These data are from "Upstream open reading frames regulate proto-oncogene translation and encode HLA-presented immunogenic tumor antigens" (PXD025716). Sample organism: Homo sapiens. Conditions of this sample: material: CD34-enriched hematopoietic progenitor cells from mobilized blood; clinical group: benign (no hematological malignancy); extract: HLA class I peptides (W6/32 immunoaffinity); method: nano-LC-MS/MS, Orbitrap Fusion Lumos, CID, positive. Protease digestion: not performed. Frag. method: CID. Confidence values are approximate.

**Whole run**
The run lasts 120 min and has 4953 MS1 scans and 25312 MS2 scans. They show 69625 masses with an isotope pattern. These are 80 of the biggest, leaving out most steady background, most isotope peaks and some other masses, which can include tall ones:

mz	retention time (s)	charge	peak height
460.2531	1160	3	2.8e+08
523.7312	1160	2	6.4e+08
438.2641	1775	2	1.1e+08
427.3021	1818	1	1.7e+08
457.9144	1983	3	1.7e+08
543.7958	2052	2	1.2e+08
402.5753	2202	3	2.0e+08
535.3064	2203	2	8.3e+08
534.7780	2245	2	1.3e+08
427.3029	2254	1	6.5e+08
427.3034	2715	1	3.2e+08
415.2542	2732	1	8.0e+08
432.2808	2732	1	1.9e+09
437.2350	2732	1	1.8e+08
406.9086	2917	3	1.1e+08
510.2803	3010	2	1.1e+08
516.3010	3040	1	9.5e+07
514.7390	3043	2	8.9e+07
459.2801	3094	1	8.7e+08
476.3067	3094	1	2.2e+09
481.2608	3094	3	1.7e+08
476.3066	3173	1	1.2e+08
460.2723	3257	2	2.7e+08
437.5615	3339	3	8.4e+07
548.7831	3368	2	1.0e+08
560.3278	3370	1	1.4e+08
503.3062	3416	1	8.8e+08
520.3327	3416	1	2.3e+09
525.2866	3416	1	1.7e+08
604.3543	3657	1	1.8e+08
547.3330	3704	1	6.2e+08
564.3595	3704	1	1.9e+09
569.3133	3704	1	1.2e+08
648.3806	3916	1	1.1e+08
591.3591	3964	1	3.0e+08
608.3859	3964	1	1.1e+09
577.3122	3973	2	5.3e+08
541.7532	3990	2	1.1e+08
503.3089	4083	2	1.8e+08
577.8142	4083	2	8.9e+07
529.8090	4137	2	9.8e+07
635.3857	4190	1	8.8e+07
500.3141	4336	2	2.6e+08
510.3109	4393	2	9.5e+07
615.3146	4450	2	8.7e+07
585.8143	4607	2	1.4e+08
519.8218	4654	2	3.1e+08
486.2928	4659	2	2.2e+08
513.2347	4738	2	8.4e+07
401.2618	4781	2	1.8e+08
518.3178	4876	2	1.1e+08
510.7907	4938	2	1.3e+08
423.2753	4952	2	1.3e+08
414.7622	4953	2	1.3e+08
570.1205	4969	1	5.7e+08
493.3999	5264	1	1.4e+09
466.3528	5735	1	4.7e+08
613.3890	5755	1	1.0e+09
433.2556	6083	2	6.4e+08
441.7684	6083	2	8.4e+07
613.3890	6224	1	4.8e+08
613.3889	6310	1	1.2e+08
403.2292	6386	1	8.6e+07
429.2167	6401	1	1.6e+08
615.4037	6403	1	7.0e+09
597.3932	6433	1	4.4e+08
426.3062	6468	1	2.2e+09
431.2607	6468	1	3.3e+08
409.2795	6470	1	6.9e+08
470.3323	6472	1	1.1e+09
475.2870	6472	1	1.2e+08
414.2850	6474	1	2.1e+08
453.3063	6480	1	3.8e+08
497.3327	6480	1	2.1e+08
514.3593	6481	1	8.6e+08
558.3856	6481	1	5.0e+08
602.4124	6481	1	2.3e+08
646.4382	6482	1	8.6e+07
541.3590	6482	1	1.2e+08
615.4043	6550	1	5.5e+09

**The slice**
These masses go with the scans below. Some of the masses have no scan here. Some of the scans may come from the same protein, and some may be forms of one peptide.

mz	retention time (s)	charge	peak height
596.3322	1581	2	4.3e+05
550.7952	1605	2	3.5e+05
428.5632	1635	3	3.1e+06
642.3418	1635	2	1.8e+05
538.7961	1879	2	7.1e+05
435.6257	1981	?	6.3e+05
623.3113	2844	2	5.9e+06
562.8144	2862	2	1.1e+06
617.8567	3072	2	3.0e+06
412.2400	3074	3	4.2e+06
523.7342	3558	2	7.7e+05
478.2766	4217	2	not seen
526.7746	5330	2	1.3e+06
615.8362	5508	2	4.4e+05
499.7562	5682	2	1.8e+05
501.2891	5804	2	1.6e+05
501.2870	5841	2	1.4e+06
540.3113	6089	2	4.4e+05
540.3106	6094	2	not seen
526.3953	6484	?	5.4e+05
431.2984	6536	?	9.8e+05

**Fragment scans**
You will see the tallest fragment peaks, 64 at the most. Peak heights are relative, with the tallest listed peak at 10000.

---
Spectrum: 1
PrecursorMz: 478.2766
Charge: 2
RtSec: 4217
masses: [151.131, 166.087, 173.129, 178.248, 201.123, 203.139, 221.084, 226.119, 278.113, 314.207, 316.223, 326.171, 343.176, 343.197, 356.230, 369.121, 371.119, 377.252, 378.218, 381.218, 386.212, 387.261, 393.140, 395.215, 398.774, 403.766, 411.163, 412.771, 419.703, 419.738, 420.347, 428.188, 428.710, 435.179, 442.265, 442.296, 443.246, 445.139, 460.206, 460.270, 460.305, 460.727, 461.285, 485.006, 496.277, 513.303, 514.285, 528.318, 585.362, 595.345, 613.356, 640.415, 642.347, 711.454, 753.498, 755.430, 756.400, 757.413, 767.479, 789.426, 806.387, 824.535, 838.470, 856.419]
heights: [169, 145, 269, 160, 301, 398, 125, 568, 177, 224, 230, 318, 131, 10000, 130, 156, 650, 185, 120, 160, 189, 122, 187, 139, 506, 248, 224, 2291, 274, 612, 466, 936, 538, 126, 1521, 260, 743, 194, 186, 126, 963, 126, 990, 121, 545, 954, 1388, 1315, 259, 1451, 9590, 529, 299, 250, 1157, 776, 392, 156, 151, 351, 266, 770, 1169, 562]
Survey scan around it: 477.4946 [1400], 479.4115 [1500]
Peptide: SILEAVPQV
P(correct): 0.99
What each peak is:
mz,ion
343.197,y3
613.356,b6
442.265,y4
595.345,b6-18
514.285,b5
838.470,b8
513.303,y5
755.430,y7
443.246,b4
226.119,internal PQ
496.277,b5-18
326.171,y3-17
201.123,b2
642.347,y6
173.129,a2
585.362,a6
314.207,b3
Likely co-fragmented peptide: SRLVLALAL, 2+, precursor 478.32. Ions: y2 203.139, y3 316.223, y4 387.261, b6 640.415, b7 753.498, b8 824.535

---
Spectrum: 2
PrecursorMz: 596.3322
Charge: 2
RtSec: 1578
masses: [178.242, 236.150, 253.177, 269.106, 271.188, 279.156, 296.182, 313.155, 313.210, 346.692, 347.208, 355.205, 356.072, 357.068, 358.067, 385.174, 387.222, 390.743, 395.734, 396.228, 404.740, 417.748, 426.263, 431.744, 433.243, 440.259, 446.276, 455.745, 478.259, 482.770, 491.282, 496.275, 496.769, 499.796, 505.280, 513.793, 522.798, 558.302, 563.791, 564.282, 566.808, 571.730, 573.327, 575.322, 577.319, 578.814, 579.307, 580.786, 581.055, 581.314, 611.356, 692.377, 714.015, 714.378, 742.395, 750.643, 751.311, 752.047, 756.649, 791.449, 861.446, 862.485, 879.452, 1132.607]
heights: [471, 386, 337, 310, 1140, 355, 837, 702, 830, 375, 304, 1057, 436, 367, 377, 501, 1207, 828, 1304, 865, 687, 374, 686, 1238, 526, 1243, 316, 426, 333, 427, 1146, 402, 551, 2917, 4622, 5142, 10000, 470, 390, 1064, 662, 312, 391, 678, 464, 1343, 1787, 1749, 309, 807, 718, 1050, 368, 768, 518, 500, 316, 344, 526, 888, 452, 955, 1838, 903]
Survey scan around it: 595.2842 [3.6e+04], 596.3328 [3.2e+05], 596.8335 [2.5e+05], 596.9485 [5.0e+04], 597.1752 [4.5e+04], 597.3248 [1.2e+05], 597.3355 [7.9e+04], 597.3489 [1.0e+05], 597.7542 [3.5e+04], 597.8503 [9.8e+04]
Peptide: RRHMKVAFF
P(correct): 0.99
What each peak is:
mz,ion
513.793,b8^2
505.280,b8-17^2
879.452,y7
395.734,b6-18^2
440.259,b7^2
431.744,b7-17^2
564.282,b4-17
355.205,b5^2
692.377,b5-17
862.485,b7-17
791.449,b6-17
396.228,b6-17^2
296.182,b2-17
313.210,b2
581.314,b4
611.356,y5
313.155,y2
404.740,b6^2
433.243,b3-17
742.395,y6
346.692,b5-17^2
446.276,internal KVAF
269.106,internal HM

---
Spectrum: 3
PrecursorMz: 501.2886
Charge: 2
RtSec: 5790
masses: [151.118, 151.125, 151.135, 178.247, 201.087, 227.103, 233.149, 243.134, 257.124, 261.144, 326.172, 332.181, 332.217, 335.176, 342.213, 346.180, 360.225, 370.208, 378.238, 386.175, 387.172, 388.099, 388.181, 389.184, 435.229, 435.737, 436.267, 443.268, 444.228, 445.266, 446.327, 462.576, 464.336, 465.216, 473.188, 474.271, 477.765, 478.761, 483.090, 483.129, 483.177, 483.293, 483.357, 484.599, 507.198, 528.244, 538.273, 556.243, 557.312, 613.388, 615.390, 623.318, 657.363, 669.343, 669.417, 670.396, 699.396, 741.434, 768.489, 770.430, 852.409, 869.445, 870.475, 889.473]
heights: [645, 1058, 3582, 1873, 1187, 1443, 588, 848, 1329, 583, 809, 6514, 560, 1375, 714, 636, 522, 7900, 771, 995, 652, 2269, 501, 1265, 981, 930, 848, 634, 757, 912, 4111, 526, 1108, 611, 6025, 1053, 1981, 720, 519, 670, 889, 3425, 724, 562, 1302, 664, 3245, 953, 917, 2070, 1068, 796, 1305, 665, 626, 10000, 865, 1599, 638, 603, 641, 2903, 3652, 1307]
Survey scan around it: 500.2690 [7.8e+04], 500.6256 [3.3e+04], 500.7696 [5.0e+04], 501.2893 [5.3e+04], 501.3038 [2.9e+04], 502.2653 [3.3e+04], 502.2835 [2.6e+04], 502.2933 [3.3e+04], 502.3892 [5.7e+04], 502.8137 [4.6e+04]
Peptide: MLAQLLAEL
P(correct): 0.90
What each peak is:
mz,ion
670.396,b6
332.181,y3
870.475,b8
741.434,b7
557.312,b5
445.266,y4
243.134,y2-18
444.228,b4
261.144,y2

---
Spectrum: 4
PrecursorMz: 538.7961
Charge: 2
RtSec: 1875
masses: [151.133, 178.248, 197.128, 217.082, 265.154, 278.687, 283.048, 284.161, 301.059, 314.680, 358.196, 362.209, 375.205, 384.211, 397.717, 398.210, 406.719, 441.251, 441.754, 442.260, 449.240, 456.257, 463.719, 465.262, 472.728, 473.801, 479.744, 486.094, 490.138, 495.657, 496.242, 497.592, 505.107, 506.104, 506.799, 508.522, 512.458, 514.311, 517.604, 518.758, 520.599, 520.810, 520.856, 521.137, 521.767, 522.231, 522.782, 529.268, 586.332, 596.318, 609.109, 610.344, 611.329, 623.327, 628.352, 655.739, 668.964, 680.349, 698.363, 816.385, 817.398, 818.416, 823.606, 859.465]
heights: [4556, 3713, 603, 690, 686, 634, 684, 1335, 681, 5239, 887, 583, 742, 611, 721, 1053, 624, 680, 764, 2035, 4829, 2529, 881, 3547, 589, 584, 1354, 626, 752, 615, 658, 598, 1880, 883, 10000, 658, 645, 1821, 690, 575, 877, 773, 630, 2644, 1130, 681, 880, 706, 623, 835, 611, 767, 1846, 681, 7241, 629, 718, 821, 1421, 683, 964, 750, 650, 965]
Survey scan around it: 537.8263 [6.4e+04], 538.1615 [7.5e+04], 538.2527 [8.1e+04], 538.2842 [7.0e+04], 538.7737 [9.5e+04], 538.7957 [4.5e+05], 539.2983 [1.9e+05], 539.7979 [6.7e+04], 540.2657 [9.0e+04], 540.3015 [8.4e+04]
Peptide: RRLSDSPVF
P(correct): 0.98
What each peak is:
mz,ion
628.352,b5
314.680,b5^2
449.240,y4
456.257,b8^2
611.329,b5-17
698.363,b6-17
284.161,internal SPV
398.210,b7-17^2
358.196,b6^2
610.344,b5-18
397.717,b7-18^2
265.154,y2
406.719,b7^2
362.209,y3

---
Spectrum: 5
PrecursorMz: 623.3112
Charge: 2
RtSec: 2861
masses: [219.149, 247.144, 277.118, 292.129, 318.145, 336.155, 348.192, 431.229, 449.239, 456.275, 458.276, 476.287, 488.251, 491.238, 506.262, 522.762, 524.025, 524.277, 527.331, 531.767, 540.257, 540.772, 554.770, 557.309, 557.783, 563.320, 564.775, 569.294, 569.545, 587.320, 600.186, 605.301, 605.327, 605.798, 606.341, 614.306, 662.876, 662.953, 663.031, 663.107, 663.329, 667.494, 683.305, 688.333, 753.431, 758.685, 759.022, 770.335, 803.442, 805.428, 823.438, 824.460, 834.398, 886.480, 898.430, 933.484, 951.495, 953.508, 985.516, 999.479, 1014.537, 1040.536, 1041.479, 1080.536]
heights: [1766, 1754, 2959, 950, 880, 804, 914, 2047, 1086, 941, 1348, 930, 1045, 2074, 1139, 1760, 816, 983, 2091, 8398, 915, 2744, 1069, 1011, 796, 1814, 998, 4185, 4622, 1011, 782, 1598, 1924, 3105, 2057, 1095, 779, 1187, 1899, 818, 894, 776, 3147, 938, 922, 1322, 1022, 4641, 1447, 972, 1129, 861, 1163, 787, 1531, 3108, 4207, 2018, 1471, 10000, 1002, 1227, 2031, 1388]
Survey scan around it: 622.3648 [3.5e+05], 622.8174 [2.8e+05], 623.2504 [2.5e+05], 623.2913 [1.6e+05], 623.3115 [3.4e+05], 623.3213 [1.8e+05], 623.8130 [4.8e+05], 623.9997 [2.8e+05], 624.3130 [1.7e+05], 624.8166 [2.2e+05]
Peptide: VFTKSPYQEF
P(correct): 0.99
What each peak is:
mz,ion
999.479,y8
531.767,b9-18^2
770.335,y6
951.495,b8
683.305,y5
933.484,b8-18
277.118,y2-18
540.772,b9^2
491.238,y8-18^2
563.320,b5
219.149,a2
247.144,b2
898.430,y7
1080.536,b9
458.276,b4-18
823.438,b7
614.306,parent-18^2
564.775,y9-18^2
805.428,b7-18
292.129,internal YQ
476.287,b4
348.192,b3

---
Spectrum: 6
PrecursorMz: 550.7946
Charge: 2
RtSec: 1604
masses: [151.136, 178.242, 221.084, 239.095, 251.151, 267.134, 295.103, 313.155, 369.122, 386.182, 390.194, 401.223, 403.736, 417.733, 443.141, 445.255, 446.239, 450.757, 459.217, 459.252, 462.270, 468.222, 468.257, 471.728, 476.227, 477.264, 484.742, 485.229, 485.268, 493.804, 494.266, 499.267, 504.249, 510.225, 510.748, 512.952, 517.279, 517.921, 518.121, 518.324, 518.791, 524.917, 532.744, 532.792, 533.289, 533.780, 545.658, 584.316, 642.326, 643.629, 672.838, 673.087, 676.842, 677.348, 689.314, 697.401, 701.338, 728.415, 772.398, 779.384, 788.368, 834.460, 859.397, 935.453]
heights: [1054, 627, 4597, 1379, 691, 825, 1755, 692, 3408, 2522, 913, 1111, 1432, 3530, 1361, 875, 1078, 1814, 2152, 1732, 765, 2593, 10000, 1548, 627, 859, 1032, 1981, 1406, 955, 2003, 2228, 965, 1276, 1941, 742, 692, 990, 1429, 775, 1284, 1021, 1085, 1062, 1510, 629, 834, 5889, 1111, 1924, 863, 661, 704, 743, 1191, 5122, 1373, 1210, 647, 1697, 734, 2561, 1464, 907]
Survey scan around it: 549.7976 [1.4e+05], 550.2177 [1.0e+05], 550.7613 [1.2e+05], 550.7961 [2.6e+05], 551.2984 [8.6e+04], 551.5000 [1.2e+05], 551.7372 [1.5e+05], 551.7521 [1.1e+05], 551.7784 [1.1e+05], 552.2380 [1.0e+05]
Peptide: VRAQELHTF
P(correct): 0.90
What each peak is:
mz,ion
468.257,b8^2
584.316,b5
697.401,b6
417.733,b7^2
834.460,b7
386.182,y3-18
499.267,y4-18
459.252,b8-18^2
267.134,y2
517.279,y4

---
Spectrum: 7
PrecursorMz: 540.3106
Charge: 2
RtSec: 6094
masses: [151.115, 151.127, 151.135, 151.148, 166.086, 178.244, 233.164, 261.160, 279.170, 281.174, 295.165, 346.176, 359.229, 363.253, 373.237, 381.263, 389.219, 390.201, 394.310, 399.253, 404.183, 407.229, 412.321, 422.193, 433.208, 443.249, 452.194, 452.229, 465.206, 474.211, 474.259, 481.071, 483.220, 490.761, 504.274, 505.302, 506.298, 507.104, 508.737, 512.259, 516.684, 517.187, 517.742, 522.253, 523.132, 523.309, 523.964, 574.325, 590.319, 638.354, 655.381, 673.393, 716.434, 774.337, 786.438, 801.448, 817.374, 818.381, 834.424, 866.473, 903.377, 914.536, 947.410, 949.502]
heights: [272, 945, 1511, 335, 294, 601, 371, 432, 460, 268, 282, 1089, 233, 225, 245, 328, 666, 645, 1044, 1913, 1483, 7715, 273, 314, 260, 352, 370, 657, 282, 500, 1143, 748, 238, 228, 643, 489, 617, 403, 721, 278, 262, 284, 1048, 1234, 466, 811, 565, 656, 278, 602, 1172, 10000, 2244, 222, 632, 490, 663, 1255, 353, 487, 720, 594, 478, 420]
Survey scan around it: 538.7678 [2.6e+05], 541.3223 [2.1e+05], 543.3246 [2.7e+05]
Peptide: YSIPLVQLF
P(correct): 0.99
What each peak is:
mz,ion
673.393,b6
407.229,y3
716.434,y6
655.381,b6-18
346.176,b3-18
389.219,y3-18
574.325,b5
390.201,y3-17
506.298,y4
914.536,b8
801.448,b7
279.170,y2
261.160,y2-18
166.086,y1

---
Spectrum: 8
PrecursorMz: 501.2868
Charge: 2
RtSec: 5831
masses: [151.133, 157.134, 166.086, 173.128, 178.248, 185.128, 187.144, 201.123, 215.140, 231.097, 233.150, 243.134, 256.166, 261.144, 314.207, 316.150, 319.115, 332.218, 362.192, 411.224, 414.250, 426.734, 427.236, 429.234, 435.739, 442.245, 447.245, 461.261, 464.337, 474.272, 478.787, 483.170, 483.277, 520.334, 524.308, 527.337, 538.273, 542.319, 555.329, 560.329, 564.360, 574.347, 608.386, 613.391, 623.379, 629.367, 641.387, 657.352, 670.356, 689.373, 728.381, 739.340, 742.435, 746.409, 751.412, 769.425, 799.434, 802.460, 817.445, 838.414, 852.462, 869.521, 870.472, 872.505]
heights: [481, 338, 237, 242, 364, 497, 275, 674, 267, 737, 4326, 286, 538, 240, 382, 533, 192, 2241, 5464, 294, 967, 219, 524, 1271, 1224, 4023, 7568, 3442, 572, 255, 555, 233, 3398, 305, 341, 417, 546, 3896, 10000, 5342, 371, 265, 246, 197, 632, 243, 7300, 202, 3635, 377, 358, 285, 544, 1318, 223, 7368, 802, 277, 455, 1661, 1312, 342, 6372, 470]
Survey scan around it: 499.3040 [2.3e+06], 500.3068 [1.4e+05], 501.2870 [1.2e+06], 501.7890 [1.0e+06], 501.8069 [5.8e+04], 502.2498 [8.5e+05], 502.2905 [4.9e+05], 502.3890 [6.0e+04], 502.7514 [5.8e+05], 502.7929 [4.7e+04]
Peptide: ALAWLDVTL
P(correct): 0.99
What each peak is:
mz,ion
555.329,b5
447.245,y4
769.425,b7
870.472,b8
560.329,y5
233.150,y2
442.245,b4
542.319,y5-18
670.356,b6
332.218,y3
746.409,y6
852.462,b8-18
429.234,y4-18
414.250,a4
799.434,y7-18
256.166,b3
316.150,internal DVT
185.128,b2
817.445,y7
527.337,a5
314.207,y3-18
157.134,a2
215.140,y2-18
751.412,b7-18
Likely co-fragmented peptide: SLIDIVTEI, 2+, precursor 501.79. Ions: b2 201.123, y2 261.144, y3 362.192, y4 461.261, y5 574.347, b6 641.387, y6 689.373, b7 742.435, y7 802.460

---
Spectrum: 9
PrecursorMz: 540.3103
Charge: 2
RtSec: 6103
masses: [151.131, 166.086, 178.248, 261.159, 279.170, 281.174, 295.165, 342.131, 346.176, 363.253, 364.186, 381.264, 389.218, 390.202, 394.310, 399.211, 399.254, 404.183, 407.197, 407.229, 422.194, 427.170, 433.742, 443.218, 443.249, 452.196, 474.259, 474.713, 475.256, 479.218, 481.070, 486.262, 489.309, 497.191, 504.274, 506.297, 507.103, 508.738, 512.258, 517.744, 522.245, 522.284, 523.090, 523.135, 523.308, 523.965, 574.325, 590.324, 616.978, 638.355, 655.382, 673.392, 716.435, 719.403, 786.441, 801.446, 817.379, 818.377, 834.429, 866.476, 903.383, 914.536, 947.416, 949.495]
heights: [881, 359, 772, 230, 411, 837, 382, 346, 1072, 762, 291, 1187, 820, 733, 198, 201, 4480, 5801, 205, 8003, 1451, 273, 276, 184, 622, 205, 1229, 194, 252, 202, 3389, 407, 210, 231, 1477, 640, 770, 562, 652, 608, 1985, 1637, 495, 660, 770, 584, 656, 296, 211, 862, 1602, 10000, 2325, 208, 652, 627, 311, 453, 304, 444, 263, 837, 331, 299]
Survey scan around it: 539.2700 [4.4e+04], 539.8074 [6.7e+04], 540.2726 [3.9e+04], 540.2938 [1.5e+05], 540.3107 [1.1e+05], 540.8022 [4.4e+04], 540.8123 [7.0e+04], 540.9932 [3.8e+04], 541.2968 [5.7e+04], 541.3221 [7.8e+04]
Same precursor as scan 7 and at about the same time. The peaks in common include that scan's b6, b7, b8, y1, y2, y3, y4 and y6.
Peptide: YSIPLVQLF
P(correct): 0.99
What each peak is:
mz,ion
673.392,b6
407.229,y3
716.435,y6
655.382,b6-18
346.176,b3-18
914.536,b8
389.218,y3-18
390.202,y3-17
574.325,b5
506.297,y4
801.446,b7
279.170,y2
166.086,y1
364.186,b3
261.159,y2-18

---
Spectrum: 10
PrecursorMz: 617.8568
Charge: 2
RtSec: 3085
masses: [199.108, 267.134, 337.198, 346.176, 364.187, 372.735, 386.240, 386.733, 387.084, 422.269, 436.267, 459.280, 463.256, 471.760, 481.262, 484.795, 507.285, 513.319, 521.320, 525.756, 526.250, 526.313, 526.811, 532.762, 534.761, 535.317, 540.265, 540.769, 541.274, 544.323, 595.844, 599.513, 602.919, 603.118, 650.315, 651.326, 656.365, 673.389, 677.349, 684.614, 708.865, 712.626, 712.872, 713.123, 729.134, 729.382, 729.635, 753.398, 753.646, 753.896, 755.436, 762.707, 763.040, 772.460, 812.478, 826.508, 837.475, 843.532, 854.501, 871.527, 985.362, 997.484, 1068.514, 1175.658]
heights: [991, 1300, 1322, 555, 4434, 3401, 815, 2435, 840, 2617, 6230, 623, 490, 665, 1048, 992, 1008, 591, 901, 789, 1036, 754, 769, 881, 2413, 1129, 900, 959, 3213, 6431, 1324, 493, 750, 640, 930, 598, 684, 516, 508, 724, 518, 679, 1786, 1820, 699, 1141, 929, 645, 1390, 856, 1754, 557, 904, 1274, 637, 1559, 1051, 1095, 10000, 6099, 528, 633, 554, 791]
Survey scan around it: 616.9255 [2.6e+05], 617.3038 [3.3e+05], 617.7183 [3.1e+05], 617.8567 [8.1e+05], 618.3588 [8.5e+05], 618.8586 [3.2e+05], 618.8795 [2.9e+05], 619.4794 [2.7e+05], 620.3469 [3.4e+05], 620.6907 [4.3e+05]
Peptide: RRFVNVVPTF
P(correct): 0.99
What each peak is:
mz,ion
854.501,b7-17
436.267,b7^2
871.527,b7
364.187,y3
386.733,b6^2
755.436,b6-17
337.198,b5^2
267.134,y2
772.460,b6
535.317,b9^2
843.532,a7
484.795,b8^2
199.108,internal PT
526.811,b9-18^2 iso1
526.313,b9-18^2
656.365,b5-17
346.176,y3-18
673.389,b5
463.256,y4

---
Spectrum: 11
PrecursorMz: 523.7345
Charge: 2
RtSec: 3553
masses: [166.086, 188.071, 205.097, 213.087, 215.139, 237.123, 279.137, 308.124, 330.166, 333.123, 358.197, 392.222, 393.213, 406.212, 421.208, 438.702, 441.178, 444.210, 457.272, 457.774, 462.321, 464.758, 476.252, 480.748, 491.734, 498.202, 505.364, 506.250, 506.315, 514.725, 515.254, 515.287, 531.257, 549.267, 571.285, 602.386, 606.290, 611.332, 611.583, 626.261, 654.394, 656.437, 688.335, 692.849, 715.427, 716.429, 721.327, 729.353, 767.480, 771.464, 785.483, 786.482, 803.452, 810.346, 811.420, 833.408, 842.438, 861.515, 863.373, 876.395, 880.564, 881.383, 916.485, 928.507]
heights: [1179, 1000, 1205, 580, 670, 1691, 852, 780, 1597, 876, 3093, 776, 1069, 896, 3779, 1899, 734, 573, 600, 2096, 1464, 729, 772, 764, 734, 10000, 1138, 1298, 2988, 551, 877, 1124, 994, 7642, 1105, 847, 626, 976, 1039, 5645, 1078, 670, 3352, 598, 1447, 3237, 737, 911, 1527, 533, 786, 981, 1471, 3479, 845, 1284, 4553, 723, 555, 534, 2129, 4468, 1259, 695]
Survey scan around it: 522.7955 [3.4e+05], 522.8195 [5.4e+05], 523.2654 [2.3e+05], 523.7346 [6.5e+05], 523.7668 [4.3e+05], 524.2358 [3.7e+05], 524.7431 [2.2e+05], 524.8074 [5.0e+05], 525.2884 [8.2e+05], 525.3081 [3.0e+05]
Peptide: SYGLQGGM(+15.99)AF
P(correct): 0.99
What each peak is:
mz,ion
498.202,y5
549.267,b5
626.261,y6
881.383,b9
421.208,b4
810.346,b8
237.123,y2
166.086,y1
393.213,a4
531.257,b5-18
333.123,internal GGM(+15.99)A
308.124,b3
491.734,parent-64^2
441.178,y4
606.290,b6
863.373,b9-18
514.725,parent-18^2

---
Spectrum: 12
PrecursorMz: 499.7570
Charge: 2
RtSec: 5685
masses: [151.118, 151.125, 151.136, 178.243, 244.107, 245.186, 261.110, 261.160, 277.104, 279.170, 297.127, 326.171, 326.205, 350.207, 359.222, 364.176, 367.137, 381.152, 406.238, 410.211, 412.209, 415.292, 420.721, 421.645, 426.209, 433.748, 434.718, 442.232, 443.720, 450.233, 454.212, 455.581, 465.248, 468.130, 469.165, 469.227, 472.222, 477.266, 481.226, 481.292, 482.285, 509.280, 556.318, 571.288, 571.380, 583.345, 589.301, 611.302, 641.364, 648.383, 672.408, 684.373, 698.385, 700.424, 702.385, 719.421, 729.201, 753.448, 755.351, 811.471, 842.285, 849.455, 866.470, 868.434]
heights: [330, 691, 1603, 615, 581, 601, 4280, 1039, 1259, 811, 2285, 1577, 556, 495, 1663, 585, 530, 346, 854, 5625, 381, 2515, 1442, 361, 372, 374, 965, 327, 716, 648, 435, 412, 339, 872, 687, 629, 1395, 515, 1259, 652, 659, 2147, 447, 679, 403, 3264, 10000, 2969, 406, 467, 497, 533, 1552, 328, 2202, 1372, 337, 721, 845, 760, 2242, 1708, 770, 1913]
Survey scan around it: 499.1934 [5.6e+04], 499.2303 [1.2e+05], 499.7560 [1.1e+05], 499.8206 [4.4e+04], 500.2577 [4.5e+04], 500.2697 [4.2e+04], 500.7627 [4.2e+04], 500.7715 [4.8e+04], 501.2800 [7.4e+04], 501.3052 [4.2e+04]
Peptide: SMASLVIFM
P(correct): 0.99
What each peak is:
mz,ion
589.301,b6
410.211,y3
297.127,y2
702.385,b7
509.280,y4
849.455,b8
472.222,b5-18
571.288,b6-18
684.373,b7-18
Likely co-fragmented peptide: ALIEGVGILL, 2+, precursor 499.32. Ions: y2 245.186, y4 415.292, y6 571.380, b6 583.345, y7 700.424, b8 753.448

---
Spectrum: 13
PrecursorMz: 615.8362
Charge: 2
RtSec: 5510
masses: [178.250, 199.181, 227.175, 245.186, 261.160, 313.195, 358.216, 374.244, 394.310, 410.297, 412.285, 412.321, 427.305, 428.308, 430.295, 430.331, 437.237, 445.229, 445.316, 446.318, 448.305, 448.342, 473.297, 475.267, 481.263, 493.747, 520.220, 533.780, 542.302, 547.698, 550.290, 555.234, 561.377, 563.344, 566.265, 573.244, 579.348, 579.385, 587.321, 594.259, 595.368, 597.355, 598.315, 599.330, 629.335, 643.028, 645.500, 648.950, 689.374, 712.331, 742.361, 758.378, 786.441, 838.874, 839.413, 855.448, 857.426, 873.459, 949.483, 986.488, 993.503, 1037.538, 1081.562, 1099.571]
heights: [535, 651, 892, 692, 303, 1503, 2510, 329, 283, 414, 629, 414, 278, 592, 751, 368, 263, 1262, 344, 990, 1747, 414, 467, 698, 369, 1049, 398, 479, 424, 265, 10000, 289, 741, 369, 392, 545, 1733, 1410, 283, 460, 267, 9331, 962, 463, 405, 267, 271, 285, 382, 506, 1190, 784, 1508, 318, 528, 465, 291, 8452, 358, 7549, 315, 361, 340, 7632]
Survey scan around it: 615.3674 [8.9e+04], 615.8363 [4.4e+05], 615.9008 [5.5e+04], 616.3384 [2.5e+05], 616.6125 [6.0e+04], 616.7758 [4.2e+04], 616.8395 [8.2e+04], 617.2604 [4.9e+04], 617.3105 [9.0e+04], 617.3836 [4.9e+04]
Peptide: LLMPSSEDLLL
P(correct): 0.99
What each peak is:
mz,ion
873.459,y8
1099.571,b10
986.488,b9
358.216,b3
227.175,b2
758.378,b7
245.186,y2
199.181,a2
473.297,y4
855.448,y8-18
542.302,b5
629.335,b6
689.374,y6
1081.562,b10-18

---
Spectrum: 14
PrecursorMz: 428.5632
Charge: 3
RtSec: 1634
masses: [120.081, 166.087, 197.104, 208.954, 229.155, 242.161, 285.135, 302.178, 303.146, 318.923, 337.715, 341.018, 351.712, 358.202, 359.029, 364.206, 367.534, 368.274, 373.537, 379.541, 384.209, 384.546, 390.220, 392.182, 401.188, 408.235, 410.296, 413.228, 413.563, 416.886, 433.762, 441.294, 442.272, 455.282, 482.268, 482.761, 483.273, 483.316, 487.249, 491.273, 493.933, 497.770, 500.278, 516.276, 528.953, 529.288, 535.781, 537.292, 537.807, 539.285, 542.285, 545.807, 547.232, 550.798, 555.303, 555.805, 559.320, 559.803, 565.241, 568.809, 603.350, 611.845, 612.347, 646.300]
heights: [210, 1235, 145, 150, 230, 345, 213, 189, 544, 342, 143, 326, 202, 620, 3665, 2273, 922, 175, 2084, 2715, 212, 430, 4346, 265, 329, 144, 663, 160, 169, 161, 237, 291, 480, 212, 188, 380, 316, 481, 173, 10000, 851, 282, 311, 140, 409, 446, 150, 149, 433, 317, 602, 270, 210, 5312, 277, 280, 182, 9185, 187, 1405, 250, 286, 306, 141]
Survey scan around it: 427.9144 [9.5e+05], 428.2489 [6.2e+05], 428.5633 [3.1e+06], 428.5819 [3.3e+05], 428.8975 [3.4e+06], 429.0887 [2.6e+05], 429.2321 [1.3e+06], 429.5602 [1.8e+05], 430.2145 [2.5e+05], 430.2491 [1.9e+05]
Peptide: GRIRHVFDHF
P(correct): 0.99
What each peak is:
mz,ion
491.273,b8^2
559.803,b9^2
550.798,b9-18^2
166.087,y1
303.146,y2
483.316,b4
482.761,b8-17^2
242.161,b4^2
401.188,y6^2
392.182,y6-18^2
603.350,b5-17
433.762,b7^2
285.135,y2-18
120.081,immonium F
547.232,y4-18
351.712,b6-17^2
302.178,b5-17^2
482.268,b8-18^2
565.241,y4
535.781,y8^2
197.104,b2-17
646.300,y5-18

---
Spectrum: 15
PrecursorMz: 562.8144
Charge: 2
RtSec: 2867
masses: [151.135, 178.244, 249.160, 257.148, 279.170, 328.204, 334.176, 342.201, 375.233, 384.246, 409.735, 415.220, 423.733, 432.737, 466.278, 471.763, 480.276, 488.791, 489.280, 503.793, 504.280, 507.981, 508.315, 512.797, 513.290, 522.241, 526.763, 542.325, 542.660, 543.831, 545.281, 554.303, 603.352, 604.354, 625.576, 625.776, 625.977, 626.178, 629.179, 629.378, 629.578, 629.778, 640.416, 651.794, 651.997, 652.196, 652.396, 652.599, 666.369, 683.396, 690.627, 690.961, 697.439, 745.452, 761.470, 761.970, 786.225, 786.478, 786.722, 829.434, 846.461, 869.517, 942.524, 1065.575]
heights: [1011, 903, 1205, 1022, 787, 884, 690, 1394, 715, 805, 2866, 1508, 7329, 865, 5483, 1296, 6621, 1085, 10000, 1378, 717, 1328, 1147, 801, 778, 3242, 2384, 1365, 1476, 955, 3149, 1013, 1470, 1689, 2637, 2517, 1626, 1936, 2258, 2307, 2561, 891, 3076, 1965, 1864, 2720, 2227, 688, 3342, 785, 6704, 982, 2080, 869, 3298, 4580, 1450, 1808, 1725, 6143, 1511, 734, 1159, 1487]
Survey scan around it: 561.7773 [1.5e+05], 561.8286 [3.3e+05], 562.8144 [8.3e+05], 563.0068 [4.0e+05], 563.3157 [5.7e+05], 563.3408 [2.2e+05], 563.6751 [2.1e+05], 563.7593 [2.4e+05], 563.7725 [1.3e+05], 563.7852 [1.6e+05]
Peptide: RRAEGLYLF
P(correct): 0.99
What each peak is:
mz,ion
423.733,b7^2
480.276,b8^2
829.434,b7-17
666.369,b6-17
846.461,b7
415.220,b7-17^2
342.201,b6^2
471.763,b8-17^2
942.524,b8-17
257.148,b4^2
554.303,parent-17^2
384.246,b3
279.170,y2
683.396,b6
513.290,b4
334.176,internal GLY

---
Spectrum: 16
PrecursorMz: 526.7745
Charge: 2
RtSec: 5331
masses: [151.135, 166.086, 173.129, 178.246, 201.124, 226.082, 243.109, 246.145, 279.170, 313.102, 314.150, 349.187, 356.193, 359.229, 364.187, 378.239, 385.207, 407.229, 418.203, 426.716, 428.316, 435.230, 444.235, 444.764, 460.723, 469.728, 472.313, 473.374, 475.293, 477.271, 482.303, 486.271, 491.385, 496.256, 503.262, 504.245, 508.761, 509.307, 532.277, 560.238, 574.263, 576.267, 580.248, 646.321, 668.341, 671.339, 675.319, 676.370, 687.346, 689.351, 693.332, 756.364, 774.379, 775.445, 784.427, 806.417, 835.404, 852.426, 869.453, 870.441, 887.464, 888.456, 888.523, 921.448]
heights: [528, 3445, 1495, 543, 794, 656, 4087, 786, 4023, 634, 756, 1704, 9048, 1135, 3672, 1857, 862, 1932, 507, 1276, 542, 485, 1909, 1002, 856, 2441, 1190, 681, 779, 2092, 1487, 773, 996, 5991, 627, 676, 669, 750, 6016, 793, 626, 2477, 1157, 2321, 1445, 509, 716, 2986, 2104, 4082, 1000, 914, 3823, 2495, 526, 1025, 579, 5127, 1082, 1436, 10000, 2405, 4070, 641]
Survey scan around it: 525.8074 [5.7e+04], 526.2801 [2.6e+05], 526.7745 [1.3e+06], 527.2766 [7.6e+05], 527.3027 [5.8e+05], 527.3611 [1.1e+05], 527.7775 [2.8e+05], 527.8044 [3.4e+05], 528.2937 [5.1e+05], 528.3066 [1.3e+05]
Peptide: SLPSFNQLF
P(correct): 0.99
What each peak is:
mz,ion
887.464,b8
356.193,internal NQL
532.277,b5
852.426,y7
279.170,y2
774.379,b7
166.086,y1
646.321,b6
687.346,internal PSFNQL
407.229,y3
173.129,a2
668.341,y5
870.441,b8-17
869.453,b8-18
756.364,b7-18
385.207,b4
201.124,b2
504.245,y4-17
503.262,y4-18
574.263,internal PSFNQ
835.404,y7-17
Likely co-fragmented peptide: SLM(+15.99)MTIINL, 2+, precursor 526.28. Ions: y2 246.145, y3 359.229, y4 472.313, b5 580.248, b6 693.332, b7 806.417

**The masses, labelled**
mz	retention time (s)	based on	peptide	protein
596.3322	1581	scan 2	RRHMKVAFF	MFN2 (or a close relative)
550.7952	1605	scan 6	VRAQELHTF	FAU
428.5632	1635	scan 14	GRIRHVFDHF	TNFAIP8L2
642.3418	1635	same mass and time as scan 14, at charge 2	GRIRHVFDHF	TNFAIP8L2
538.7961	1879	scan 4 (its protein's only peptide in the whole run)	RRLSDSPVF	ZFP36L2 (rests on one peptide)
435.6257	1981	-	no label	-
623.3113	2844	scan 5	VFTKSPYQEF	RPS2
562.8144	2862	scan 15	RRAEGLYLF	CLEC11A
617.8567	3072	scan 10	RRFVNVVPTF	FAU
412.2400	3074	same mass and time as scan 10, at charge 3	RRFVNVVPTF	FAU
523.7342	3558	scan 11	SYGLQGGM(+15.99)AF	ATL3
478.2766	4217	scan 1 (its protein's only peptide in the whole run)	SILEAVPQV	GMPR (rests on one peptide)
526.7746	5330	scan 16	SLPSFNQLF	PPM1F
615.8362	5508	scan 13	LLMPSSEDLLL	LTN1
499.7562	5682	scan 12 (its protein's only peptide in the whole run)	SMASLVIFM	AMFR (rests on one peptide)
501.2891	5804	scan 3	MLAQLLAEL	-
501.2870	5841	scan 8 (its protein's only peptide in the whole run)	ALAWLDVTL	GIMAP6 (rests on one peptide)
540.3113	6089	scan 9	YSIPLVQLF	LTN1
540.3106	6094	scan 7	YSIPLVQLF	LTN1
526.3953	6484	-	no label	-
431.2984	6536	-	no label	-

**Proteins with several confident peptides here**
- Scans 6 and 10: 2 peptides of Ubiquitin-like FUBI-ribosomal protein eS30 fusion protein (FAU, P62861). These scans cover residues 5-13 and 114-123 of its 133 residues.
- Scans 7, 9 and 13: 2 peptides of E3 ubiquitin-protein ligase listerin (LTN1, O94822). These scans cover residues 838-848 and 1265-1273 of its 1766 residues.